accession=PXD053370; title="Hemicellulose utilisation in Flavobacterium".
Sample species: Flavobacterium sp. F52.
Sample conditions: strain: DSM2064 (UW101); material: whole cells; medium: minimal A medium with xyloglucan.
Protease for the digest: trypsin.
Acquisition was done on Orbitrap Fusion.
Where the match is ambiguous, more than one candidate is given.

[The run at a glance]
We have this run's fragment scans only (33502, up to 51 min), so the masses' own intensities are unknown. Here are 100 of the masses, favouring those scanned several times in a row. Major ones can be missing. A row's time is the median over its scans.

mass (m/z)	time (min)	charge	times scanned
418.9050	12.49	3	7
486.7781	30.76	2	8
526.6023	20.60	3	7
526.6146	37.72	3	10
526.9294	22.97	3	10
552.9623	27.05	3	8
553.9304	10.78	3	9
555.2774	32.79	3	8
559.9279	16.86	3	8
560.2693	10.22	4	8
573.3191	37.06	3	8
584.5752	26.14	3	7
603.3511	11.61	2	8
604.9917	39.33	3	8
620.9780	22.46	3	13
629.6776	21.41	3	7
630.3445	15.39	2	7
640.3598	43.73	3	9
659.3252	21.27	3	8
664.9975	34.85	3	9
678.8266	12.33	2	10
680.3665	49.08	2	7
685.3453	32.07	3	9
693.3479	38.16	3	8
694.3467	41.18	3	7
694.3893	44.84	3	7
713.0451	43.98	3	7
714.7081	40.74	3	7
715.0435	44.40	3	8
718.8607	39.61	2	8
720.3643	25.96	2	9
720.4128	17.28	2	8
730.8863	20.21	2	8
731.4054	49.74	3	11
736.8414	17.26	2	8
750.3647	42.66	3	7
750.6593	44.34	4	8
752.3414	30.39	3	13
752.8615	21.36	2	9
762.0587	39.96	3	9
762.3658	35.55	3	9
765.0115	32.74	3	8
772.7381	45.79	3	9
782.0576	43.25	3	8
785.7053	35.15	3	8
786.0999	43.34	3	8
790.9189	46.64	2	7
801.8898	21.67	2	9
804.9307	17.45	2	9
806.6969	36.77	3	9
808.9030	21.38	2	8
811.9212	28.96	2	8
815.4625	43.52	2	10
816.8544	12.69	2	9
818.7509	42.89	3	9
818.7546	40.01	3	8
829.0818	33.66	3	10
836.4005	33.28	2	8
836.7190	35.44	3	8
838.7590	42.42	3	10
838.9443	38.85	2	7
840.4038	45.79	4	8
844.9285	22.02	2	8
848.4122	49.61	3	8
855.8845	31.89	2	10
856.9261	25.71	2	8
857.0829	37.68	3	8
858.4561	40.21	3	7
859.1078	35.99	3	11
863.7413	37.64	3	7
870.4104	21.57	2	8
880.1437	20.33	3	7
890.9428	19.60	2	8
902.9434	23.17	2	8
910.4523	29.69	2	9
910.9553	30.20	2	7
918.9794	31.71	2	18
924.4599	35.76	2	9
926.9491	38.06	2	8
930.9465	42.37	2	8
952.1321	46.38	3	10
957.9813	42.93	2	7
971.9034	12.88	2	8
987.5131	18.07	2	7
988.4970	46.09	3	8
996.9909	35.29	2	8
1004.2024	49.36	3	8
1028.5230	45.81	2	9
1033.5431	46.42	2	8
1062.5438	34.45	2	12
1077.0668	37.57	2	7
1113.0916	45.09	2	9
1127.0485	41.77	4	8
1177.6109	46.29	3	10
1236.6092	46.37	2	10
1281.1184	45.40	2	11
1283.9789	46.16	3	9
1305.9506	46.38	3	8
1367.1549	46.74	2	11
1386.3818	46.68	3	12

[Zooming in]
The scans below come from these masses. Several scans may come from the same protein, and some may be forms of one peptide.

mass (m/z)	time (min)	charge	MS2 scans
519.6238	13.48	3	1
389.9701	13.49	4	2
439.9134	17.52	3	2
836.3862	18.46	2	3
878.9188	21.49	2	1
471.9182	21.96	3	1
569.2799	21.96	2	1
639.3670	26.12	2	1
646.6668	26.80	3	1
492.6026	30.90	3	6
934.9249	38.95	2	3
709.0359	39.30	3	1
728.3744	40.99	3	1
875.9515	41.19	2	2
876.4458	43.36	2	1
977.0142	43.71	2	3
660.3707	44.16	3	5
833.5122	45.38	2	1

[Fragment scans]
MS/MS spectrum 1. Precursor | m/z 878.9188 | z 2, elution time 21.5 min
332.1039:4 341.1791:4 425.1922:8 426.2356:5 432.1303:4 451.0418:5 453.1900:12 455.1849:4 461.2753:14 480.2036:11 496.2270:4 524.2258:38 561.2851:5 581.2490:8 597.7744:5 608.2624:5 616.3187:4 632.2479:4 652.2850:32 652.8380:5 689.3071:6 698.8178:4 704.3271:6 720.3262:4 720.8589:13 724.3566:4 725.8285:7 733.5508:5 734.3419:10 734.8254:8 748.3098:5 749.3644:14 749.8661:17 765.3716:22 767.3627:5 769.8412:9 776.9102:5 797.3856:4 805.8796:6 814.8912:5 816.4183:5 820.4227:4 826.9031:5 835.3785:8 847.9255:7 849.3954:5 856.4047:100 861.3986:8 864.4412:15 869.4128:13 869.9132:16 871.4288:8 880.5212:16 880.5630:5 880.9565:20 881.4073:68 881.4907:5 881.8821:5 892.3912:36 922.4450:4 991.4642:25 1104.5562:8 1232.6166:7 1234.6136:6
Putative peptide: unidentified

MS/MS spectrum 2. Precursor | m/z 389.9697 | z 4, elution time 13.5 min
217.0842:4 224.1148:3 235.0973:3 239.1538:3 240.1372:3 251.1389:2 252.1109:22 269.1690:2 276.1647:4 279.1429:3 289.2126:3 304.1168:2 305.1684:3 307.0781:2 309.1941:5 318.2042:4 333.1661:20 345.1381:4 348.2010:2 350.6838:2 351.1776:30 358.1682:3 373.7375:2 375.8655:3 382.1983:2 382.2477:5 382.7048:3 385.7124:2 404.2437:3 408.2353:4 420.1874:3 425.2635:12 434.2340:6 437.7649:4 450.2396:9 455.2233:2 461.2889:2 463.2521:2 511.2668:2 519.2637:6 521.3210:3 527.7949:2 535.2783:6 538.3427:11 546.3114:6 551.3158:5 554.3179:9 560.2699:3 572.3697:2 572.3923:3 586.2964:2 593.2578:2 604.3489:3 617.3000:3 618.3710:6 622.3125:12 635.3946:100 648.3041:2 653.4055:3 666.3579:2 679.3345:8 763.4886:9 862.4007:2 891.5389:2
Putative peptide: HNVVSEQKPLHIR - 99%
Fragment matches: a_2 = 224.1148 | b_2 = 252.1109 | y_5^2 = 318.2042 | b_3-18 = 333.1661 | internal-SEQ = 345.1381 | internal-PLH = 348.2010 | b_3 = 351.1776 | y_6-17^2 = 373.7375 | y_6^2 = 382.2477 | p-17^4 = 385.7124 | y_3-17 = 408.2353 | y_3 = 425.2635 | y_7-17^2 = 437.7649 | b_4 = 450.2396 | b_5-18 = 519.2637 | y_4-17 = 521.3210 | y_4 = 538.3427 | y_9^2 = 554.3179 | y_5-17 = 618.3710 | y_5 = 635.3946 | b_6-18 = 648.3041 | y_6 = 763.4886 | y_7 = 891.5389

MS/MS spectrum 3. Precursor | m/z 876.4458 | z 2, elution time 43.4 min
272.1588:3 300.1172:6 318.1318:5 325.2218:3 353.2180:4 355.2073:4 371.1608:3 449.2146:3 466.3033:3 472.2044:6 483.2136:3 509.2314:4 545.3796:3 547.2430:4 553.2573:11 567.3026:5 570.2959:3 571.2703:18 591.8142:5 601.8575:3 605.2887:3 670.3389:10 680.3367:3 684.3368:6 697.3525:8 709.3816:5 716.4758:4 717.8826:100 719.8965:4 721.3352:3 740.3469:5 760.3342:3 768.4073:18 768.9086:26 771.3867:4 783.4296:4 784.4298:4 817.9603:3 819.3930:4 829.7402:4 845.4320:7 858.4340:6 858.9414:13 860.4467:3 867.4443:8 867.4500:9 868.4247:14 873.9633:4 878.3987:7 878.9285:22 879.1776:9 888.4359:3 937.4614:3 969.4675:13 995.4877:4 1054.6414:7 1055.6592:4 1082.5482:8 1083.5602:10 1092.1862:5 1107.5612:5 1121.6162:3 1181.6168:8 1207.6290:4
Putative peptide: N[Deamidated]TTPGVVLTWDYVTGK - 95%
Fragment matches: b_3-18 = 300.1172 | b_3 = 318.1318 | internal-PGVV = 353.2180 | internal-PGVVL = 466.3033 | b_5 = 472.2044 | b_6-18 = 553.2573 | b_6 = 571.2703 | b_7 = 670.3389 | y_13^2 = 717.8826 | y_14^2 = 768.4073 | y_14^2 iso1 = 768.9086 | b_8 = 783.4296 | p-18^2 = 867.4443 | y_7 = 868.4247 | y_8 = 969.4675 | y_9 = 1082.5482 | y_9 iso1 = 1083.5602 | y_10 = 1181.6168

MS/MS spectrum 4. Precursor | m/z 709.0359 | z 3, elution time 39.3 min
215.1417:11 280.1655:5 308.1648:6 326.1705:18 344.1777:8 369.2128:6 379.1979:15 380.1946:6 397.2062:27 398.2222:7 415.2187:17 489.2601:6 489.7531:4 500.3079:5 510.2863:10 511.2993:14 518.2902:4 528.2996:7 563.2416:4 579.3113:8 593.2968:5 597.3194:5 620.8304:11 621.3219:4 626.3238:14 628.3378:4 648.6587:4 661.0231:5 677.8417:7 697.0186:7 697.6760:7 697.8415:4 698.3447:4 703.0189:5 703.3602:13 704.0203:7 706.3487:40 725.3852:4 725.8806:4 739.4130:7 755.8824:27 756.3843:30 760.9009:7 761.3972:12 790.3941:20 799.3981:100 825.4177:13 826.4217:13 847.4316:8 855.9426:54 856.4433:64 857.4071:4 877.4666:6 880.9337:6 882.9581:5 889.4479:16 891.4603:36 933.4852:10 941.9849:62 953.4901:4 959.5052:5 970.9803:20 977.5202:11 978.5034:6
Putative peptide: ELTALSVGDYVTHIDHGIGK - 99%
Fragment matches: a_2 = 215.1417 | b_3-18 = 326.1705 | b_3 = 344.1777 | b_4-18 = 397.2062 | b_4 = 415.2187 | y_9^2 = 489.2601 | a_5 = 500.3079 | b_5-18 = 510.2863 | y_5 = 511.2993 | b_5 = 528.2996 | b_6-18 = 597.3194 | y_6 = 626.3238 | y_12^2 = 677.8417 | y_13-17^2 = 697.8415 | y_13-17^2 iso1 = 698.3447 | p-17^3 = 703.3602 | y_13^2 = 706.3487 | y_7 = 739.4130 | y_14^2 = 755.8824 | y_14^2 iso1 = 756.3843 | y_15-18^2 = 790.3941 | y_15^2 = 799.3981 | y_16-17^2 = 847.4316 | y_16^2 = 855.9426 | y_16^2 iso1 = 856.4433 | y_17-17^2 = 882.9581 | y_17^2 = 891.4603 | y_18-17^2 = 933.4852 | y_18^2 = 941.9849 | y_9-18 = 959.5052 | y_9 = 977.5202

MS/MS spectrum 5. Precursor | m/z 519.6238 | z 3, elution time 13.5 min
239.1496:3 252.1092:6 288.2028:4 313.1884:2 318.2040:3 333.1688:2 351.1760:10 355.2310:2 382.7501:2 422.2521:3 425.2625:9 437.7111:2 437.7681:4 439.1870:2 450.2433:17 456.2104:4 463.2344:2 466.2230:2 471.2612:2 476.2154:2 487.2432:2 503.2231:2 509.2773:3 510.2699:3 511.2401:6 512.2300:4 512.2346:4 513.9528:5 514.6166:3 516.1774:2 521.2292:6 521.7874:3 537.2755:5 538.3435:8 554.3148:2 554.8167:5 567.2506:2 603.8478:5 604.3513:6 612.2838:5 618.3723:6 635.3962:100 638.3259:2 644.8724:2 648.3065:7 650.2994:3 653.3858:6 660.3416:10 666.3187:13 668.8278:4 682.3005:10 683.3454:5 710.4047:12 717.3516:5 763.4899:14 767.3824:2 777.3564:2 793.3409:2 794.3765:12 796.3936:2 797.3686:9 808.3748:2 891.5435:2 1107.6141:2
The same neutral mass as scan 2, in a different charge state and at about the same time. The peaks in common include scan 2's b_4, y_3, y_4, y_5, y_5^2, y_6, y_7 and y_9^2.
Putative peptide: HNVVSEQKPLHIR - 99%
Fragment matches: b_2 = 252.1092 | y_2 = 288.2028 | internal-NVV = 313.1884 | y_5^2 = 318.2040 | b_3-18 = 333.1688 | b_3 = 351.1760 | a_4 = 422.2521 | y_3 = 425.2625 | y_7-17^2 = 437.7681 | b_4 = 450.2433 | a_5 = 509.2773 | b_9^2 = 510.2699 | p-17^3 = 513.9528 | b_5 = 537.2755 | y_4 = 538.3435 | y_9^2 = 554.3148 | y_10^2 = 603.8478 | y_10^2 iso1 = 604.3513 | y_5-17 = 618.3723 | y_5 = 635.3962 | a_6 = 638.3259 | y_11-17^2 = 644.8724 | b_6-18 = 648.3065 | y_11^2 = 653.3858 | b_6 = 666.3187 | y_12^2 = 710.4047 | y_6 = 763.4899 | b_7-17 = 777.3564 | b_7 = 794.3765 | y_7 = 891.5435 | y_9 = 1107.6141

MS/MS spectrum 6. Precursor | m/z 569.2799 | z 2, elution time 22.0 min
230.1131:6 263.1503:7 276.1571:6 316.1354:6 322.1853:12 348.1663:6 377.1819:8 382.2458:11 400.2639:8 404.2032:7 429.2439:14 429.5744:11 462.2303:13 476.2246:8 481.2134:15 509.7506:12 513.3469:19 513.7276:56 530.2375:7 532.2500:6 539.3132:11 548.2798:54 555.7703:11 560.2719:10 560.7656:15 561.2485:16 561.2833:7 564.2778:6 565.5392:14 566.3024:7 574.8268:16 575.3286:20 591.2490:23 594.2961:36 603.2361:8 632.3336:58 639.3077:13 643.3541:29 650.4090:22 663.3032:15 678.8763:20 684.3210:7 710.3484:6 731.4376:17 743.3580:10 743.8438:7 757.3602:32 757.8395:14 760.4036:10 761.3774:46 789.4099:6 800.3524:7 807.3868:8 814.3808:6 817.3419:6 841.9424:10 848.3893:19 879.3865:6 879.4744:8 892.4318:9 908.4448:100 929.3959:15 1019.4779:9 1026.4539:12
Putative peptide: TQFEGLESAR - 90%
Fragment matches: b_2 = 230.1131 | b_3 = 377.1819 | y_4 = 462.2303 | y_9-18^2 = 509.7506 | p-18^2 = 560.2719 | p-17^2 = 560.7656 | y_6 = 632.3336 | y_7 = 761.3774 | y_8 = 908.4448 | y_9-17 = 1019.4779
Apparently also in the isolation window: HGQSAIYYAHAGAGELHLRPK, 4+, precursor 569.80. Ions: y_3 = 400.2639 | b_5 = 481.2134 | y_4 = 513.3469 | b_6 = 594.2961 | y_5 = 650.4090 | b_7 = 757.3602

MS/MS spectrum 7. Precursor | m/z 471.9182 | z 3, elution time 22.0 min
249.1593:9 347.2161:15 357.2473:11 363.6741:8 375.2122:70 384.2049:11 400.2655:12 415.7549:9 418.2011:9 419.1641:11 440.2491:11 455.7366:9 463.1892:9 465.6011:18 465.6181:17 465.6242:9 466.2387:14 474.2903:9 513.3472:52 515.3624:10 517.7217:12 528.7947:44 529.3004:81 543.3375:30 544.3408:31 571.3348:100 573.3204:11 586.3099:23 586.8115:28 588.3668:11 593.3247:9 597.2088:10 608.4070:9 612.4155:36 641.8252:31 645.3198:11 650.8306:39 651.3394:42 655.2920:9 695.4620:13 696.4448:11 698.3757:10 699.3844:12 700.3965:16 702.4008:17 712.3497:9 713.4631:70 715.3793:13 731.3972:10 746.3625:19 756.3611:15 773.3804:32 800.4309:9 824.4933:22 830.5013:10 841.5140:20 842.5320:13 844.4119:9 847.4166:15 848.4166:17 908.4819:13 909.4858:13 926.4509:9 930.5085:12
Putative peptide: IEDPEKEVEVVK - 99%
Fragment matches: y_7^2 = 415.7549 | p-17^3 = 466.2387 | y_4 = 474.2903 | y_9^2 = 528.7947 | y_10^2 = 586.3099 | y_10^2 iso1 = 586.8115 | y_11-18^2 = 641.8252 | y_11^2 = 650.8306 | y_6 = 702.4008 | b_6 = 712.3497 | y_7 = 830.5013
Apparently also in the isolation window: ARFPVQTVIRPK, 3+, precursor 471.29. Ions: b_3 = 375.2122 | y_3 = 400.2655 | y_4 = 513.3472 | b_5 = 571.3348 | y_5 = 612.4155 | y_6 = 713.4631

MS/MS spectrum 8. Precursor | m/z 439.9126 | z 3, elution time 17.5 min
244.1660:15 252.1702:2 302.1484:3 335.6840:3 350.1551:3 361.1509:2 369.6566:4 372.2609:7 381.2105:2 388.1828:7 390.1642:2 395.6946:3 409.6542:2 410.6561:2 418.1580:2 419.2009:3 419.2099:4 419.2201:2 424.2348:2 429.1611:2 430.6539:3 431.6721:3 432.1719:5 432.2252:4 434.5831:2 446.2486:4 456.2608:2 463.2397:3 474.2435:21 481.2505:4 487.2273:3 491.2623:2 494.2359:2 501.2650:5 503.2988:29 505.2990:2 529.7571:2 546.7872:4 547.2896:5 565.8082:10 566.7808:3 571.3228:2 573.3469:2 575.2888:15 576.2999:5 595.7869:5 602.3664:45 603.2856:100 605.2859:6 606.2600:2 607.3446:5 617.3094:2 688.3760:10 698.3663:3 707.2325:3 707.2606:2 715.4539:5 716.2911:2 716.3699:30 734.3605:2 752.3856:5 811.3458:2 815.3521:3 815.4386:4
Putative peptide: GRPYEIVMKPK - 90%
Fragment matches: y_2 = 244.1660 | b_5^2 = 302.1484 | y_3 = 372.2609 | internal-PYE = 390.1642 | a_4 = 446.2486 | internal-VMKP = 456.2608 | b_4 = 474.2435 | y_4 = 503.2988 | a_5 = 575.2888 | y_5 = 602.3664 | b_5 = 603.2856 | a_6 = 688.3760 | b_6-18 = 698.3663 | y_6 = 715.4539 | b_6 = 716.3699 | b_7 = 815.4386

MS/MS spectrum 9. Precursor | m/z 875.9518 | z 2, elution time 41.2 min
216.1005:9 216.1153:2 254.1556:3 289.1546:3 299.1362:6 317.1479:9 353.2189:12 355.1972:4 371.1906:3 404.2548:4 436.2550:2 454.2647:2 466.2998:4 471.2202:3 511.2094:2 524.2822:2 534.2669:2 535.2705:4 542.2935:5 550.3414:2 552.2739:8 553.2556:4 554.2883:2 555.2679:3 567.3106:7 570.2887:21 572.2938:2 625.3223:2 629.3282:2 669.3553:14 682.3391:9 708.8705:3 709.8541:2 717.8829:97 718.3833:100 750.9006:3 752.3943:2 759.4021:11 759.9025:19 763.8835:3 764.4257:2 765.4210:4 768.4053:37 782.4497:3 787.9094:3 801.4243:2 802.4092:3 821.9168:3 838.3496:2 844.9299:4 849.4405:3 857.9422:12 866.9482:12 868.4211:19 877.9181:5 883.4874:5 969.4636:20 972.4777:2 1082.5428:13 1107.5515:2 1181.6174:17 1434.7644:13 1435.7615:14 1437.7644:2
Compared with scan 3, this peptide measures about 0.99 Da lighter. Shared peaks include that scan's y_7, y_8, y_9, y_10, y_13^2 and y_14^2. Moved by the same mass: that scan's b_3 to 317.1479, b_5 to 471.2202, b_6 to 570.2887, b_7 to 669.3553, b_8 to 782.4497.
Putative peptide: NTTPGVVLTWDYVTGK - 99%
Fragment matches: b_2 = 216.1005 | a_3 = 289.1546 | b_3-18 = 299.1362 | b_3 = 317.1479 | internal-PGVV = 353.2189 | internal-TPGV = 355.1972 | y_4 = 404.2548 | internal-PGVVL = 466.2998 | b_5 = 471.2202 | a_6 = 542.2935 | b_6-18 = 552.2739 | b_6-17 = 553.2556 | y_5 = 567.3106 | b_6 = 570.2887 | b_7 = 669.3553 | y_6 = 682.3391 | y_13-18^2 = 708.8705 | y_13^2 = 717.8829 | y_13^2 iso1 = 718.3833 | y_14-18^2 = 759.4021 | y_14-17^2 = 759.9025 | b_8-18 = 764.4257 | b_8-17 = 765.4210 | y_14^2 = 768.4053 | b_8 = 782.4497 | p-18^2 = 866.9482 | y_7 = 868.4211 | b_9 = 883.4874 | y_8 = 969.4636 | y_9 = 1082.5428 | y_10 = 1181.6174 | y_13 = 1434.7644 | y_13 iso1 = 1435.7615

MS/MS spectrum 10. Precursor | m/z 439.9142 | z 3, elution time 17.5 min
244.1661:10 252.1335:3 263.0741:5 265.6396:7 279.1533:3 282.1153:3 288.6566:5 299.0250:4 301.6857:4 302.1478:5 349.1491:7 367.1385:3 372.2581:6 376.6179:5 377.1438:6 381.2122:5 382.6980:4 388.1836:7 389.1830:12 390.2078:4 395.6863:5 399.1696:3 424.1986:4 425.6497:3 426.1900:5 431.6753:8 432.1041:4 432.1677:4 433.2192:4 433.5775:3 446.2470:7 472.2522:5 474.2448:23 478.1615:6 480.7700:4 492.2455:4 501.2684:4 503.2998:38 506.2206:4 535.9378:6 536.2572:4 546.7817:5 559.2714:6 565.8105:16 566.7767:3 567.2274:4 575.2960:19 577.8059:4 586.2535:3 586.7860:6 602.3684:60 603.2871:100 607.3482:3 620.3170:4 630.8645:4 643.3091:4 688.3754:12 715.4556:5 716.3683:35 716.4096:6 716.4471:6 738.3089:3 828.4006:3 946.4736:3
The same precursor as scan 8 and at about the same time. Recurring here: scan 8's b_5, b_5^2, b_6, y_2, y_3, y_4, y_5 and y_6.
Putative peptide: GRPYEIVMKPK - 99%
Fragment matches: y_2 = 244.1661 | y_5^2 = 301.6857 | b_5^2 = 302.1478 | y_3 = 372.2581 | a_4 = 446.2470 | b_4 = 474.2448 | y_4 = 503.2998 | a_5 = 575.2960 | b_10-17^2 = 577.8059 | b_5-17 = 586.2535 | y_5 = 602.3684 | b_5 = 603.2871 | y_10^2 = 630.8645 | a_6 = 688.3754 | y_6 = 715.4556 | b_6 = 716.3683 | b_8 = 946.4736

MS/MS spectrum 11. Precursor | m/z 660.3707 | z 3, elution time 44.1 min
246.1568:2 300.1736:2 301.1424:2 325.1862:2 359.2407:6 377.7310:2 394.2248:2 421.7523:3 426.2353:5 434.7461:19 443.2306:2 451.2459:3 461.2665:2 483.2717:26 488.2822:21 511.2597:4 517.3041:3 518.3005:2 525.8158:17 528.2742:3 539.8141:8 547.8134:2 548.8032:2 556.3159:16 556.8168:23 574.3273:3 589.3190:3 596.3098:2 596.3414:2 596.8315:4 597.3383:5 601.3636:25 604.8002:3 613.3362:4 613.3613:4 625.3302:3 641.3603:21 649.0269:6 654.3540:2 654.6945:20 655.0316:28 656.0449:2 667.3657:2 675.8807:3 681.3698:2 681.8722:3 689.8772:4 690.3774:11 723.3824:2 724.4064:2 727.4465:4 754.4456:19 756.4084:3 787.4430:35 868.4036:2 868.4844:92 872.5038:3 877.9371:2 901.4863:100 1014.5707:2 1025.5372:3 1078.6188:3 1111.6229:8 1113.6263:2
Putative peptide: IREEILNPINWIELAR - 99%
Fragment matches: y_2 = 246.1568 | internal-LNP = 325.1862 | y_3 = 359.2407 | b_6^2 = 377.7310 | y_6^2 = 394.2248 | b_7-17^2 = 426.2353 | b_7^2 = 434.7461 | y_7^2 = 451.2459 | b_8^2 = 483.2717 | y_4 = 488.2822 | b_4 = 528.2742 | b_9^2 = 539.8141 | y_9^2 = 556.3159 | b_10^2 = 596.8315 | b_10^2 iso1 = 597.3383 | y_5 = 601.3636 | y_10^2 = 613.3362 | a_5 = 613.3613 | b_5 = 641.3603 | p-17^3 = 654.6945 | p-17^3 iso1 = 655.0316 | b_11-17^2 = 681.3698 | b_11^2 = 689.8772 | b_6 = 754.4456 | y_6 = 787.4430 | b_7 = 868.4844 | y_7 = 901.4863 | y_8 = 1014.5707 | b_9 = 1078.6188 | y_9 = 1111.6229

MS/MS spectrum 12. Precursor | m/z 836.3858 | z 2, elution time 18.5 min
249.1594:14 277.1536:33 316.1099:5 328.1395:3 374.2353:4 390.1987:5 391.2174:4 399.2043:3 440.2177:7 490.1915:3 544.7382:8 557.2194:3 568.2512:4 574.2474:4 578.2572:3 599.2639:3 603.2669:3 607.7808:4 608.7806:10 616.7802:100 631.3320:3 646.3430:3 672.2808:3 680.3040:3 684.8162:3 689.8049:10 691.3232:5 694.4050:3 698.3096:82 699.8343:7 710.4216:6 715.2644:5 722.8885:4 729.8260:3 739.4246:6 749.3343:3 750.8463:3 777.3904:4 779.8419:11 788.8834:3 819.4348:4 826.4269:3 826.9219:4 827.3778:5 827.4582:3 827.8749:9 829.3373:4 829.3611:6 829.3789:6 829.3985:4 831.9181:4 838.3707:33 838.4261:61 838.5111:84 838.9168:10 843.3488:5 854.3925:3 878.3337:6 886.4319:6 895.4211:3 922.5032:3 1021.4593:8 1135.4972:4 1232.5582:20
Putative peptide: LYYPNDEMQKNEK - 99%
Fragment matches: a_2 = 249.1594 | b_2 = 277.1536 | y_3 = 390.1987 | b_3 = 440.2177 | internal-YPND = 490.1915 | y_9^2 = 568.2512 | y_10-18^2 = 607.7808 | y_10^2 = 616.7802 | y_5 = 646.3430 | b_11-18^2 = 689.8049 | y_11^2 = 698.3096 | internal-PNDEMQ = 715.2644 | y_6 = 777.3904 | y_12^2 = 779.8419 | p-18^2 = 827.3778 | p-17^2 = 827.8749 | y_8 = 1021.4593 | y_9 = 1135.4972 | y_10 = 1232.5582

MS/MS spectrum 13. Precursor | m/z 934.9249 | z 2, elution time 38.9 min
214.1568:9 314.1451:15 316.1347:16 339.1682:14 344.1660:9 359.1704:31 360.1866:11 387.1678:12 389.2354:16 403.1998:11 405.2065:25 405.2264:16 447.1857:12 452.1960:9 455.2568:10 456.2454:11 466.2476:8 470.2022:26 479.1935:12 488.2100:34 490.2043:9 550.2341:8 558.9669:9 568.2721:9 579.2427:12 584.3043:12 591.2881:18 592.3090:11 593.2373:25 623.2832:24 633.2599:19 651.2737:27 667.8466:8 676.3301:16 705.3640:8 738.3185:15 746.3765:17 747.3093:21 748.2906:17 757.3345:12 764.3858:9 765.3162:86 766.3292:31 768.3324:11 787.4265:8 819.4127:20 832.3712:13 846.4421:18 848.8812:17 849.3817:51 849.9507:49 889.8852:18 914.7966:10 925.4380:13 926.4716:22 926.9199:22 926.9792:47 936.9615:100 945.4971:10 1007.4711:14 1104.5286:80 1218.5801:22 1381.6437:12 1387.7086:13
Putative peptide: TAWEYNPSTDLWTER - 99%
Fragment matches: b_3 = 359.1704 | internal-AWE = 387.1678 | y_3 = 405.2065 | b_4-18 = 470.2022 | internal-WEY = 479.1935 | b_4 = 488.2100 | y_4 = 591.2881 | internal-WEYN = 593.2373 | a_5 = 623.2832 | b_5-18 = 633.2599 | b_5 = 651.2737 | b_6-18 = 747.3093 | b_6-17 = 748.2906 | b_6 = 765.3162 | y_6 = 819.4127 | y_13^2 = 848.8812 | y_8 = 1007.4711 | y_9 = 1104.5286 | y_10 = 1218.5801 | y_11 = 1381.6437

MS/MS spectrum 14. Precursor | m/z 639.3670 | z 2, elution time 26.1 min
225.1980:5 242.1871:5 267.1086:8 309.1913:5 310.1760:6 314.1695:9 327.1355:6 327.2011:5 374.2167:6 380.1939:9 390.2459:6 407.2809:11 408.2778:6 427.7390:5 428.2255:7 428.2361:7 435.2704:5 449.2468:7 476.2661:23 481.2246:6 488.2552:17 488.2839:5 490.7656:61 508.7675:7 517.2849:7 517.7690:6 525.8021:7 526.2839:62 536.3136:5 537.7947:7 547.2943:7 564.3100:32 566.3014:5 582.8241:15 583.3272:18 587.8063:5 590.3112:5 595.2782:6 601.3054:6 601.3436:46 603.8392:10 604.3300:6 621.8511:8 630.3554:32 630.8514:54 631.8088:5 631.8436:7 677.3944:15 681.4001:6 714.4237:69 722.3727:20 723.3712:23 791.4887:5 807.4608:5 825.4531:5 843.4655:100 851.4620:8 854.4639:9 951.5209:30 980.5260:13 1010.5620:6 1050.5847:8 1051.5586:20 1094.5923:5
Putative peptide: LLAHEILNAAGR - 99%
Fragment matches: internal-HE = 267.1086 | y_4 = 374.2167 | internal-HEI = 380.1939 | b_4 = 435.2704 | y_5 = 488.2552 | b_9^2 = 488.2839 | y_9^2 = 490.7656 | y_10-18^2 = 517.2849 | y_10-17^2 = 517.7690 | y_10^2 = 526.2839 | a_5 = 536.3136 | b_5 = 564.3100 | y_11^2 = 582.8241 | y_11^2 iso1 = 583.3272 | y_6 = 601.3436 | p-18^2 = 630.3554 | p-17^2 = 630.8514 | b_6 = 677.3944 | y_7 = 714.4237 | y_8-18 = 825.4531 | y_8 = 843.4655 | y_9 = 980.5260 | y_10 = 1051.5586

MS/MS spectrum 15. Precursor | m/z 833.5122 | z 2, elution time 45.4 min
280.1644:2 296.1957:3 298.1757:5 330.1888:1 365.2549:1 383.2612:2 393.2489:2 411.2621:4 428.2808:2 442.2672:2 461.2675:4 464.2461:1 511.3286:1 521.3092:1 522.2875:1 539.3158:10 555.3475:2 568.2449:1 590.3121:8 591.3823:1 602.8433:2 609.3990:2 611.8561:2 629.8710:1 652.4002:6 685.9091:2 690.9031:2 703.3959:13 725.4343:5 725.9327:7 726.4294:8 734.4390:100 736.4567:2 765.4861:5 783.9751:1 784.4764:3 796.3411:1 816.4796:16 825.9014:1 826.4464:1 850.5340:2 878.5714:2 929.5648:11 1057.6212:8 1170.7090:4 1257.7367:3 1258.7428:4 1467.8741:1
Putative peptide: VVPLSLQLLLENTVK - 99%
Fragment matches: internal-PLS-18 = 280.1644 | b_3 = 296.1957 | internal-PLS = 298.1757 | internal-PLSL = 411.2621 | internal-LSLQ = 442.2672 | y_4 = 461.2675 | internal-PLSLQ = 539.3158 | y_5 = 590.3121 | b_6-18 = 591.3823 | b_6 = 609.3990 | internal-PLSLQL = 652.4002 | y_12^2 = 685.9091 | y_6 = 703.3959 | y_13-18^2 = 725.4343 | y_13-17^2 = 725.9327 | y_13-17^2 iso1 = 726.4294 | y_13^2 = 734.4390 | y_14^2 = 783.9751 | y_7 = 816.4796 | b_8 = 850.5340 | y_8 = 929.5648 | y_9 = 1057.6212 | y_10 = 1170.7090 | y_11 = 1257.7367 | y_11 iso1 = 1258.7428 | y_13 = 1467.8741

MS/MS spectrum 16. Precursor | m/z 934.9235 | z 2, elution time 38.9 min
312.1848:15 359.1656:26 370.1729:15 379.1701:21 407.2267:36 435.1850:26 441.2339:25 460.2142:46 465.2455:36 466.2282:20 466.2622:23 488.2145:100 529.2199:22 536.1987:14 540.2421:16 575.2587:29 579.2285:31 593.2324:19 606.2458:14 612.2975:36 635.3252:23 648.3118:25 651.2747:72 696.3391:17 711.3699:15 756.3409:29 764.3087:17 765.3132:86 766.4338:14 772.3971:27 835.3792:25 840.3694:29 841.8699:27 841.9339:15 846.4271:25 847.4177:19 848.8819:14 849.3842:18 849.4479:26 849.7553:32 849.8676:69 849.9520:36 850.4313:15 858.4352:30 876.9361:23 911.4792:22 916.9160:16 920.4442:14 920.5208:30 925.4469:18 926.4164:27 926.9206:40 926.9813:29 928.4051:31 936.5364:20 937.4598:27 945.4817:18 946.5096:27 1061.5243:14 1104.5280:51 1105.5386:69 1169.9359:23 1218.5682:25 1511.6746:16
Same precursor as scan 13 and at about the same time. The peaks in common include scan 13's b_3, b_4, b_5, b_6, y_9, y_10 and y_13^2.
Putative peptide: TAWEYNPSTDLWTER - 90%
Fragment matches: b_3 = 359.1656 | a_4 = 460.2142 | b_4 = 488.2145 | internal-WEYN = 593.2324 | b_5 = 651.2747 | b_6 = 765.3132 | y_13-17^2 = 840.3694 | y_13^2 = 848.8819 | y_13^2 iso1 = 849.3842 | y_7 = 920.4442 | p-17^2 = 926.4164 | p-17^2 iso1 = 926.9206 | y_9 = 1104.5280 | y_9 iso1 = 1105.5386 | y_10 = 1218.5682

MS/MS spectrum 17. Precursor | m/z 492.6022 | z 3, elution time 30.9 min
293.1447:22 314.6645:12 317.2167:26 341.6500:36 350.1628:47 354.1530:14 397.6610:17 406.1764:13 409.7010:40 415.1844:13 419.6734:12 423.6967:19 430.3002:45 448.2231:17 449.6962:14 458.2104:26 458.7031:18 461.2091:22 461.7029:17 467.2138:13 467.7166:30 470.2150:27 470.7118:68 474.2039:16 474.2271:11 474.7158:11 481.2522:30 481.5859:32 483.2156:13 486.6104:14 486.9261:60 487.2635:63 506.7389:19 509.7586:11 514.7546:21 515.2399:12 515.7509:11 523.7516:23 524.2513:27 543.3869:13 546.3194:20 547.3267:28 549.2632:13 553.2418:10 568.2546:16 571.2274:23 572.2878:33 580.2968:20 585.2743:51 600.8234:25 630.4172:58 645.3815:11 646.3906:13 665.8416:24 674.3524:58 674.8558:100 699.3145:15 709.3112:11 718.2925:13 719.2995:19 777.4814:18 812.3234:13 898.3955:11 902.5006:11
Putative peptide: KFGDHNFSILIGK - 99%
Fragment matches: b_5^2 = 293.1447 | y_3 = 317.2167 | b_6-17^2 = 341.6500 | b_6^2 = 350.1628 | b_7-17^2 = 415.1844 | b_7^2 = 423.6967 | y_4 = 430.3002 | b_4 = 448.2231 | b_8-18^2 = 458.2104 | b_8-17^2 = 458.7031 | b_8^2 = 467.2138 | p-17^3 = 486.9261 | p-17^3 iso1 = 487.2635 | b_9-18^2 = 514.7546 | b_9-17^2 = 515.2399 | b_9^2 = 523.7516 | b_9^2 iso1 = 524.2513 | y_5 = 543.3869 | b_5-17 = 568.2546 | b_10^2 = 580.2968 | b_5 = 585.2743 | y_11^2 = 600.8234 | y_6 = 630.4172 | y_12-17^2 = 665.8416 | y_12^2 = 674.3524 | b_6 = 699.3145 | y_7 = 777.4814

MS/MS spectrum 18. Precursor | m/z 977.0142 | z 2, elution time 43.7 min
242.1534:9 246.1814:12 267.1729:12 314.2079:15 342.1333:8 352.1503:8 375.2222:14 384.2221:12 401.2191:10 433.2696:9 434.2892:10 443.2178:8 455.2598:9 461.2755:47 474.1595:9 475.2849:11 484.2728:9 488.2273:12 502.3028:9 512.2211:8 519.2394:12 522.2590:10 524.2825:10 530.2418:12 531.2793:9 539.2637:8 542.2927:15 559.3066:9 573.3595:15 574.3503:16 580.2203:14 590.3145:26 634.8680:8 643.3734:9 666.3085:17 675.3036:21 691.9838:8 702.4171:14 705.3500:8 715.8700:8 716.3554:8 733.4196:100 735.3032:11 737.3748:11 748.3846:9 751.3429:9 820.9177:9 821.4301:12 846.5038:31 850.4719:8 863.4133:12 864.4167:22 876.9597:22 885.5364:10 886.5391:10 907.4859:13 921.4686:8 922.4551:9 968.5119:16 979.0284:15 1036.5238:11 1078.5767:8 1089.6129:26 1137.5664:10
Putative peptide: TVLFIQNTEGLFSQLDK - 99%
Fragment matches: b_3 = 314.2079 | y_3 = 375.2222 | b_4 = 461.2755 | internal-LFIQ = 502.3028 | b_5 = 574.3503 | y_5 = 590.3145 | b_6 = 702.4171 | y_6 = 737.3748 | y_7 = 850.4719 | y_15^2 = 876.9597 | y_8 = 907.4859 | p-17^2 = 968.5119 | y_9 = 1036.5238 | y_10 = 1137.5664
Apparently also in the isolation window: IGETEYGIGWLPLGGYVK, 2+, precursor 976.51. Ions: y_2 = 246.1814 | b_5 = 530.2418 | y_7 = 733.4196 | y_8 = 846.5038 | b_8 = 863.4133 | y_10 = 1089.6129

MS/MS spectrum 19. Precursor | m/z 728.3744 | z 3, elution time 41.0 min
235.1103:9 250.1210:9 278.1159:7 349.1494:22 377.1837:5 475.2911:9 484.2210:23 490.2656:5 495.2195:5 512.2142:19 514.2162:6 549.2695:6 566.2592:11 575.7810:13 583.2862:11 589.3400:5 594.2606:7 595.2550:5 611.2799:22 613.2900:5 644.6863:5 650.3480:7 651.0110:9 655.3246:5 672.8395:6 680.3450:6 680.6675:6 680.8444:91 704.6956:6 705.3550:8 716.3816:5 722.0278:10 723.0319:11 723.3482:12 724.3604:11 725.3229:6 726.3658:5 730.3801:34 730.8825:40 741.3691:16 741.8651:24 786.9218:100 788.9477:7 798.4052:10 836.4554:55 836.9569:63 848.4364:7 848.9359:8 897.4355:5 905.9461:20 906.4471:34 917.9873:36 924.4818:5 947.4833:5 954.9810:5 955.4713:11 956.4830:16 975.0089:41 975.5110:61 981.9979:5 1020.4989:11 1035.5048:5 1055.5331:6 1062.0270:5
Putative peptide: AYNYVIVPIHDFDQVVYK - 90%
Fragment matches: b_2 = 235.1103 | b_3 = 349.1494 | internal-NYV = 377.1837 | internal-YVIV = 475.2911 | a_4 = 484.2210 | internal-NYVI = 490.2656 | b_4 = 512.2142 | y_9^2 = 575.7810 | a_5 = 583.2862 | b_5 = 611.2799 | y_11^2 = 680.8444 | y_17^3 = 704.6956 | b_6 = 724.3604 | internal-PIHDFD = 725.3229 | y_12^2 = 730.3801 | y_12^2 iso1 = 730.8825 | y_13^2 = 786.9218 | y_14^2 = 836.4554 | y_14^2 iso1 = 836.9569 | y_15^2 = 917.9873 | y_16^2 = 975.0089 | y_16^2 iso1 = 975.5110

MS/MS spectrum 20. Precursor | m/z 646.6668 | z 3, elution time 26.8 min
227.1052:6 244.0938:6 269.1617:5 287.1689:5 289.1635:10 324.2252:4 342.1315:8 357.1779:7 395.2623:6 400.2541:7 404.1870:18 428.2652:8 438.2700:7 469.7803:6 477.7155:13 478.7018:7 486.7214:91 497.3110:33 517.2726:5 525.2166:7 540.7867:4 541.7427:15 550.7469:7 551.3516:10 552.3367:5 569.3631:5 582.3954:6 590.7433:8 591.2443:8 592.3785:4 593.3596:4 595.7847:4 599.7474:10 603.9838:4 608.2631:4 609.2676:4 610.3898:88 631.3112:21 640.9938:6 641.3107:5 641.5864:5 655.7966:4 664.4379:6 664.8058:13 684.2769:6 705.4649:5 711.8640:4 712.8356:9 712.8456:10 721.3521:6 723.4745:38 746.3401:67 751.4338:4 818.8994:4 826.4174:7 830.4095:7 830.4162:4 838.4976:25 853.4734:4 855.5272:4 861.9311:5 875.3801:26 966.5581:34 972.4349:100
Putative peptide: SKAPILIDQPEDNLDNR - 99%
Fragment matches: internal-DQ = 244.0938 | b_3-18 = 269.1617 | b_3 = 287.1689 | y_2 = 289.1635 | internal-PIL = 324.2252 | internal-IDQ = 357.1779 | internal-APIL = 395.2623 | y_3 = 404.1870 | y_8-18^2 = 477.7155 | y_8^2 = 486.7214 | b_5 = 497.3110 | y_4 = 517.2726 | y_9-18^2 = 541.7427 | y_9^2 = 550.7469 | internal-PILID = 552.3367 | a_6 = 582.3954 | b_6-18 = 592.3785 | b_6-17 = 593.3596 | y_10-17^2 = 599.7474 | y_10^2 = 608.2631 | b_6 = 610.3898 | y_5 = 631.3112 | p-17^3 = 640.9938 | y_11-18^2 = 655.7966 | y_11^2 = 664.8058 | internal-PEDNLD = 684.2769 | b_7-18 = 705.4649 | y_12-17^2 = 712.8356 | y_12^2 = 721.3521 | b_7 = 723.4745 | y_6 = 746.3401 | y_14^2 = 826.4174 | b_8 = 838.4976 | y_15^2 = 861.9311 | y_7 = 875.3801 | b_9 = 966.5581 | y_8 = 972.4349

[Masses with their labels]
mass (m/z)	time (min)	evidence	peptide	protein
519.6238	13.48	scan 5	HNVVSEQKPLHIR	Signal transduction histidine kinase LytS (A0A444W4R3)
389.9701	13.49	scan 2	HNVVSEQKPLHIR	Signal transduction histidine kinase LytS (A0A444W4R3)
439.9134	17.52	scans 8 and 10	GRPYEIVMKPK	salL
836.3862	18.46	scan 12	LYYPNDEMQKNEK	-
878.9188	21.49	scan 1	not assigned	-
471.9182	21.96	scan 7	IEDPEKEVEVVK	-
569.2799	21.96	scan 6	TQFEGLESAR	-
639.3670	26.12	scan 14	LLAHEILNAAGR	-
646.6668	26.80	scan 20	SKAPILIDQPEDNLDNR	-
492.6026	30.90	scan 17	KFGDHNFSILIGK	-
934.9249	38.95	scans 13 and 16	TAWEYNPSTDLWTER	-
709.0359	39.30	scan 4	ELTALSVGDYVTHIDHGIGK	mfd
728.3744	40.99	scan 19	AYNYVIVPIHDFDQVVYK	Uncharacterized protein (A0A444W4L9)
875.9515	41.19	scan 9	NTTPGVVLTWDYVTGK	-
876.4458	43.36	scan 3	N[Deamidated]TTPGVVLTWDYVTGK	-
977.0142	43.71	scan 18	TVLFIQNTEGLFSQLDK	mfd
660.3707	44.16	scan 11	IREEILNPINWIELAR	-
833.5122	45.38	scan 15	VVPLSLQLLLENTVK	Signal transduction histidine kinase LytS (A0A444W4R3)

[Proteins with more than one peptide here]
- Scans 2, 5 and 15: 2 peptides of Signal transduction histidine kinase LytS (NU08_0169, A0A444W4R3, Flavobacterium anhuiense). These scans cover residues 254-281 of its 445 residues.
- Scans 4 and 18: 2 peptides of Transcription-repair-coupling factor (mfd, A0AAC9D0Q0, Flavobacterium anhuiense). These scans cover residues 251-267 and 434-453 of its 1121 residues.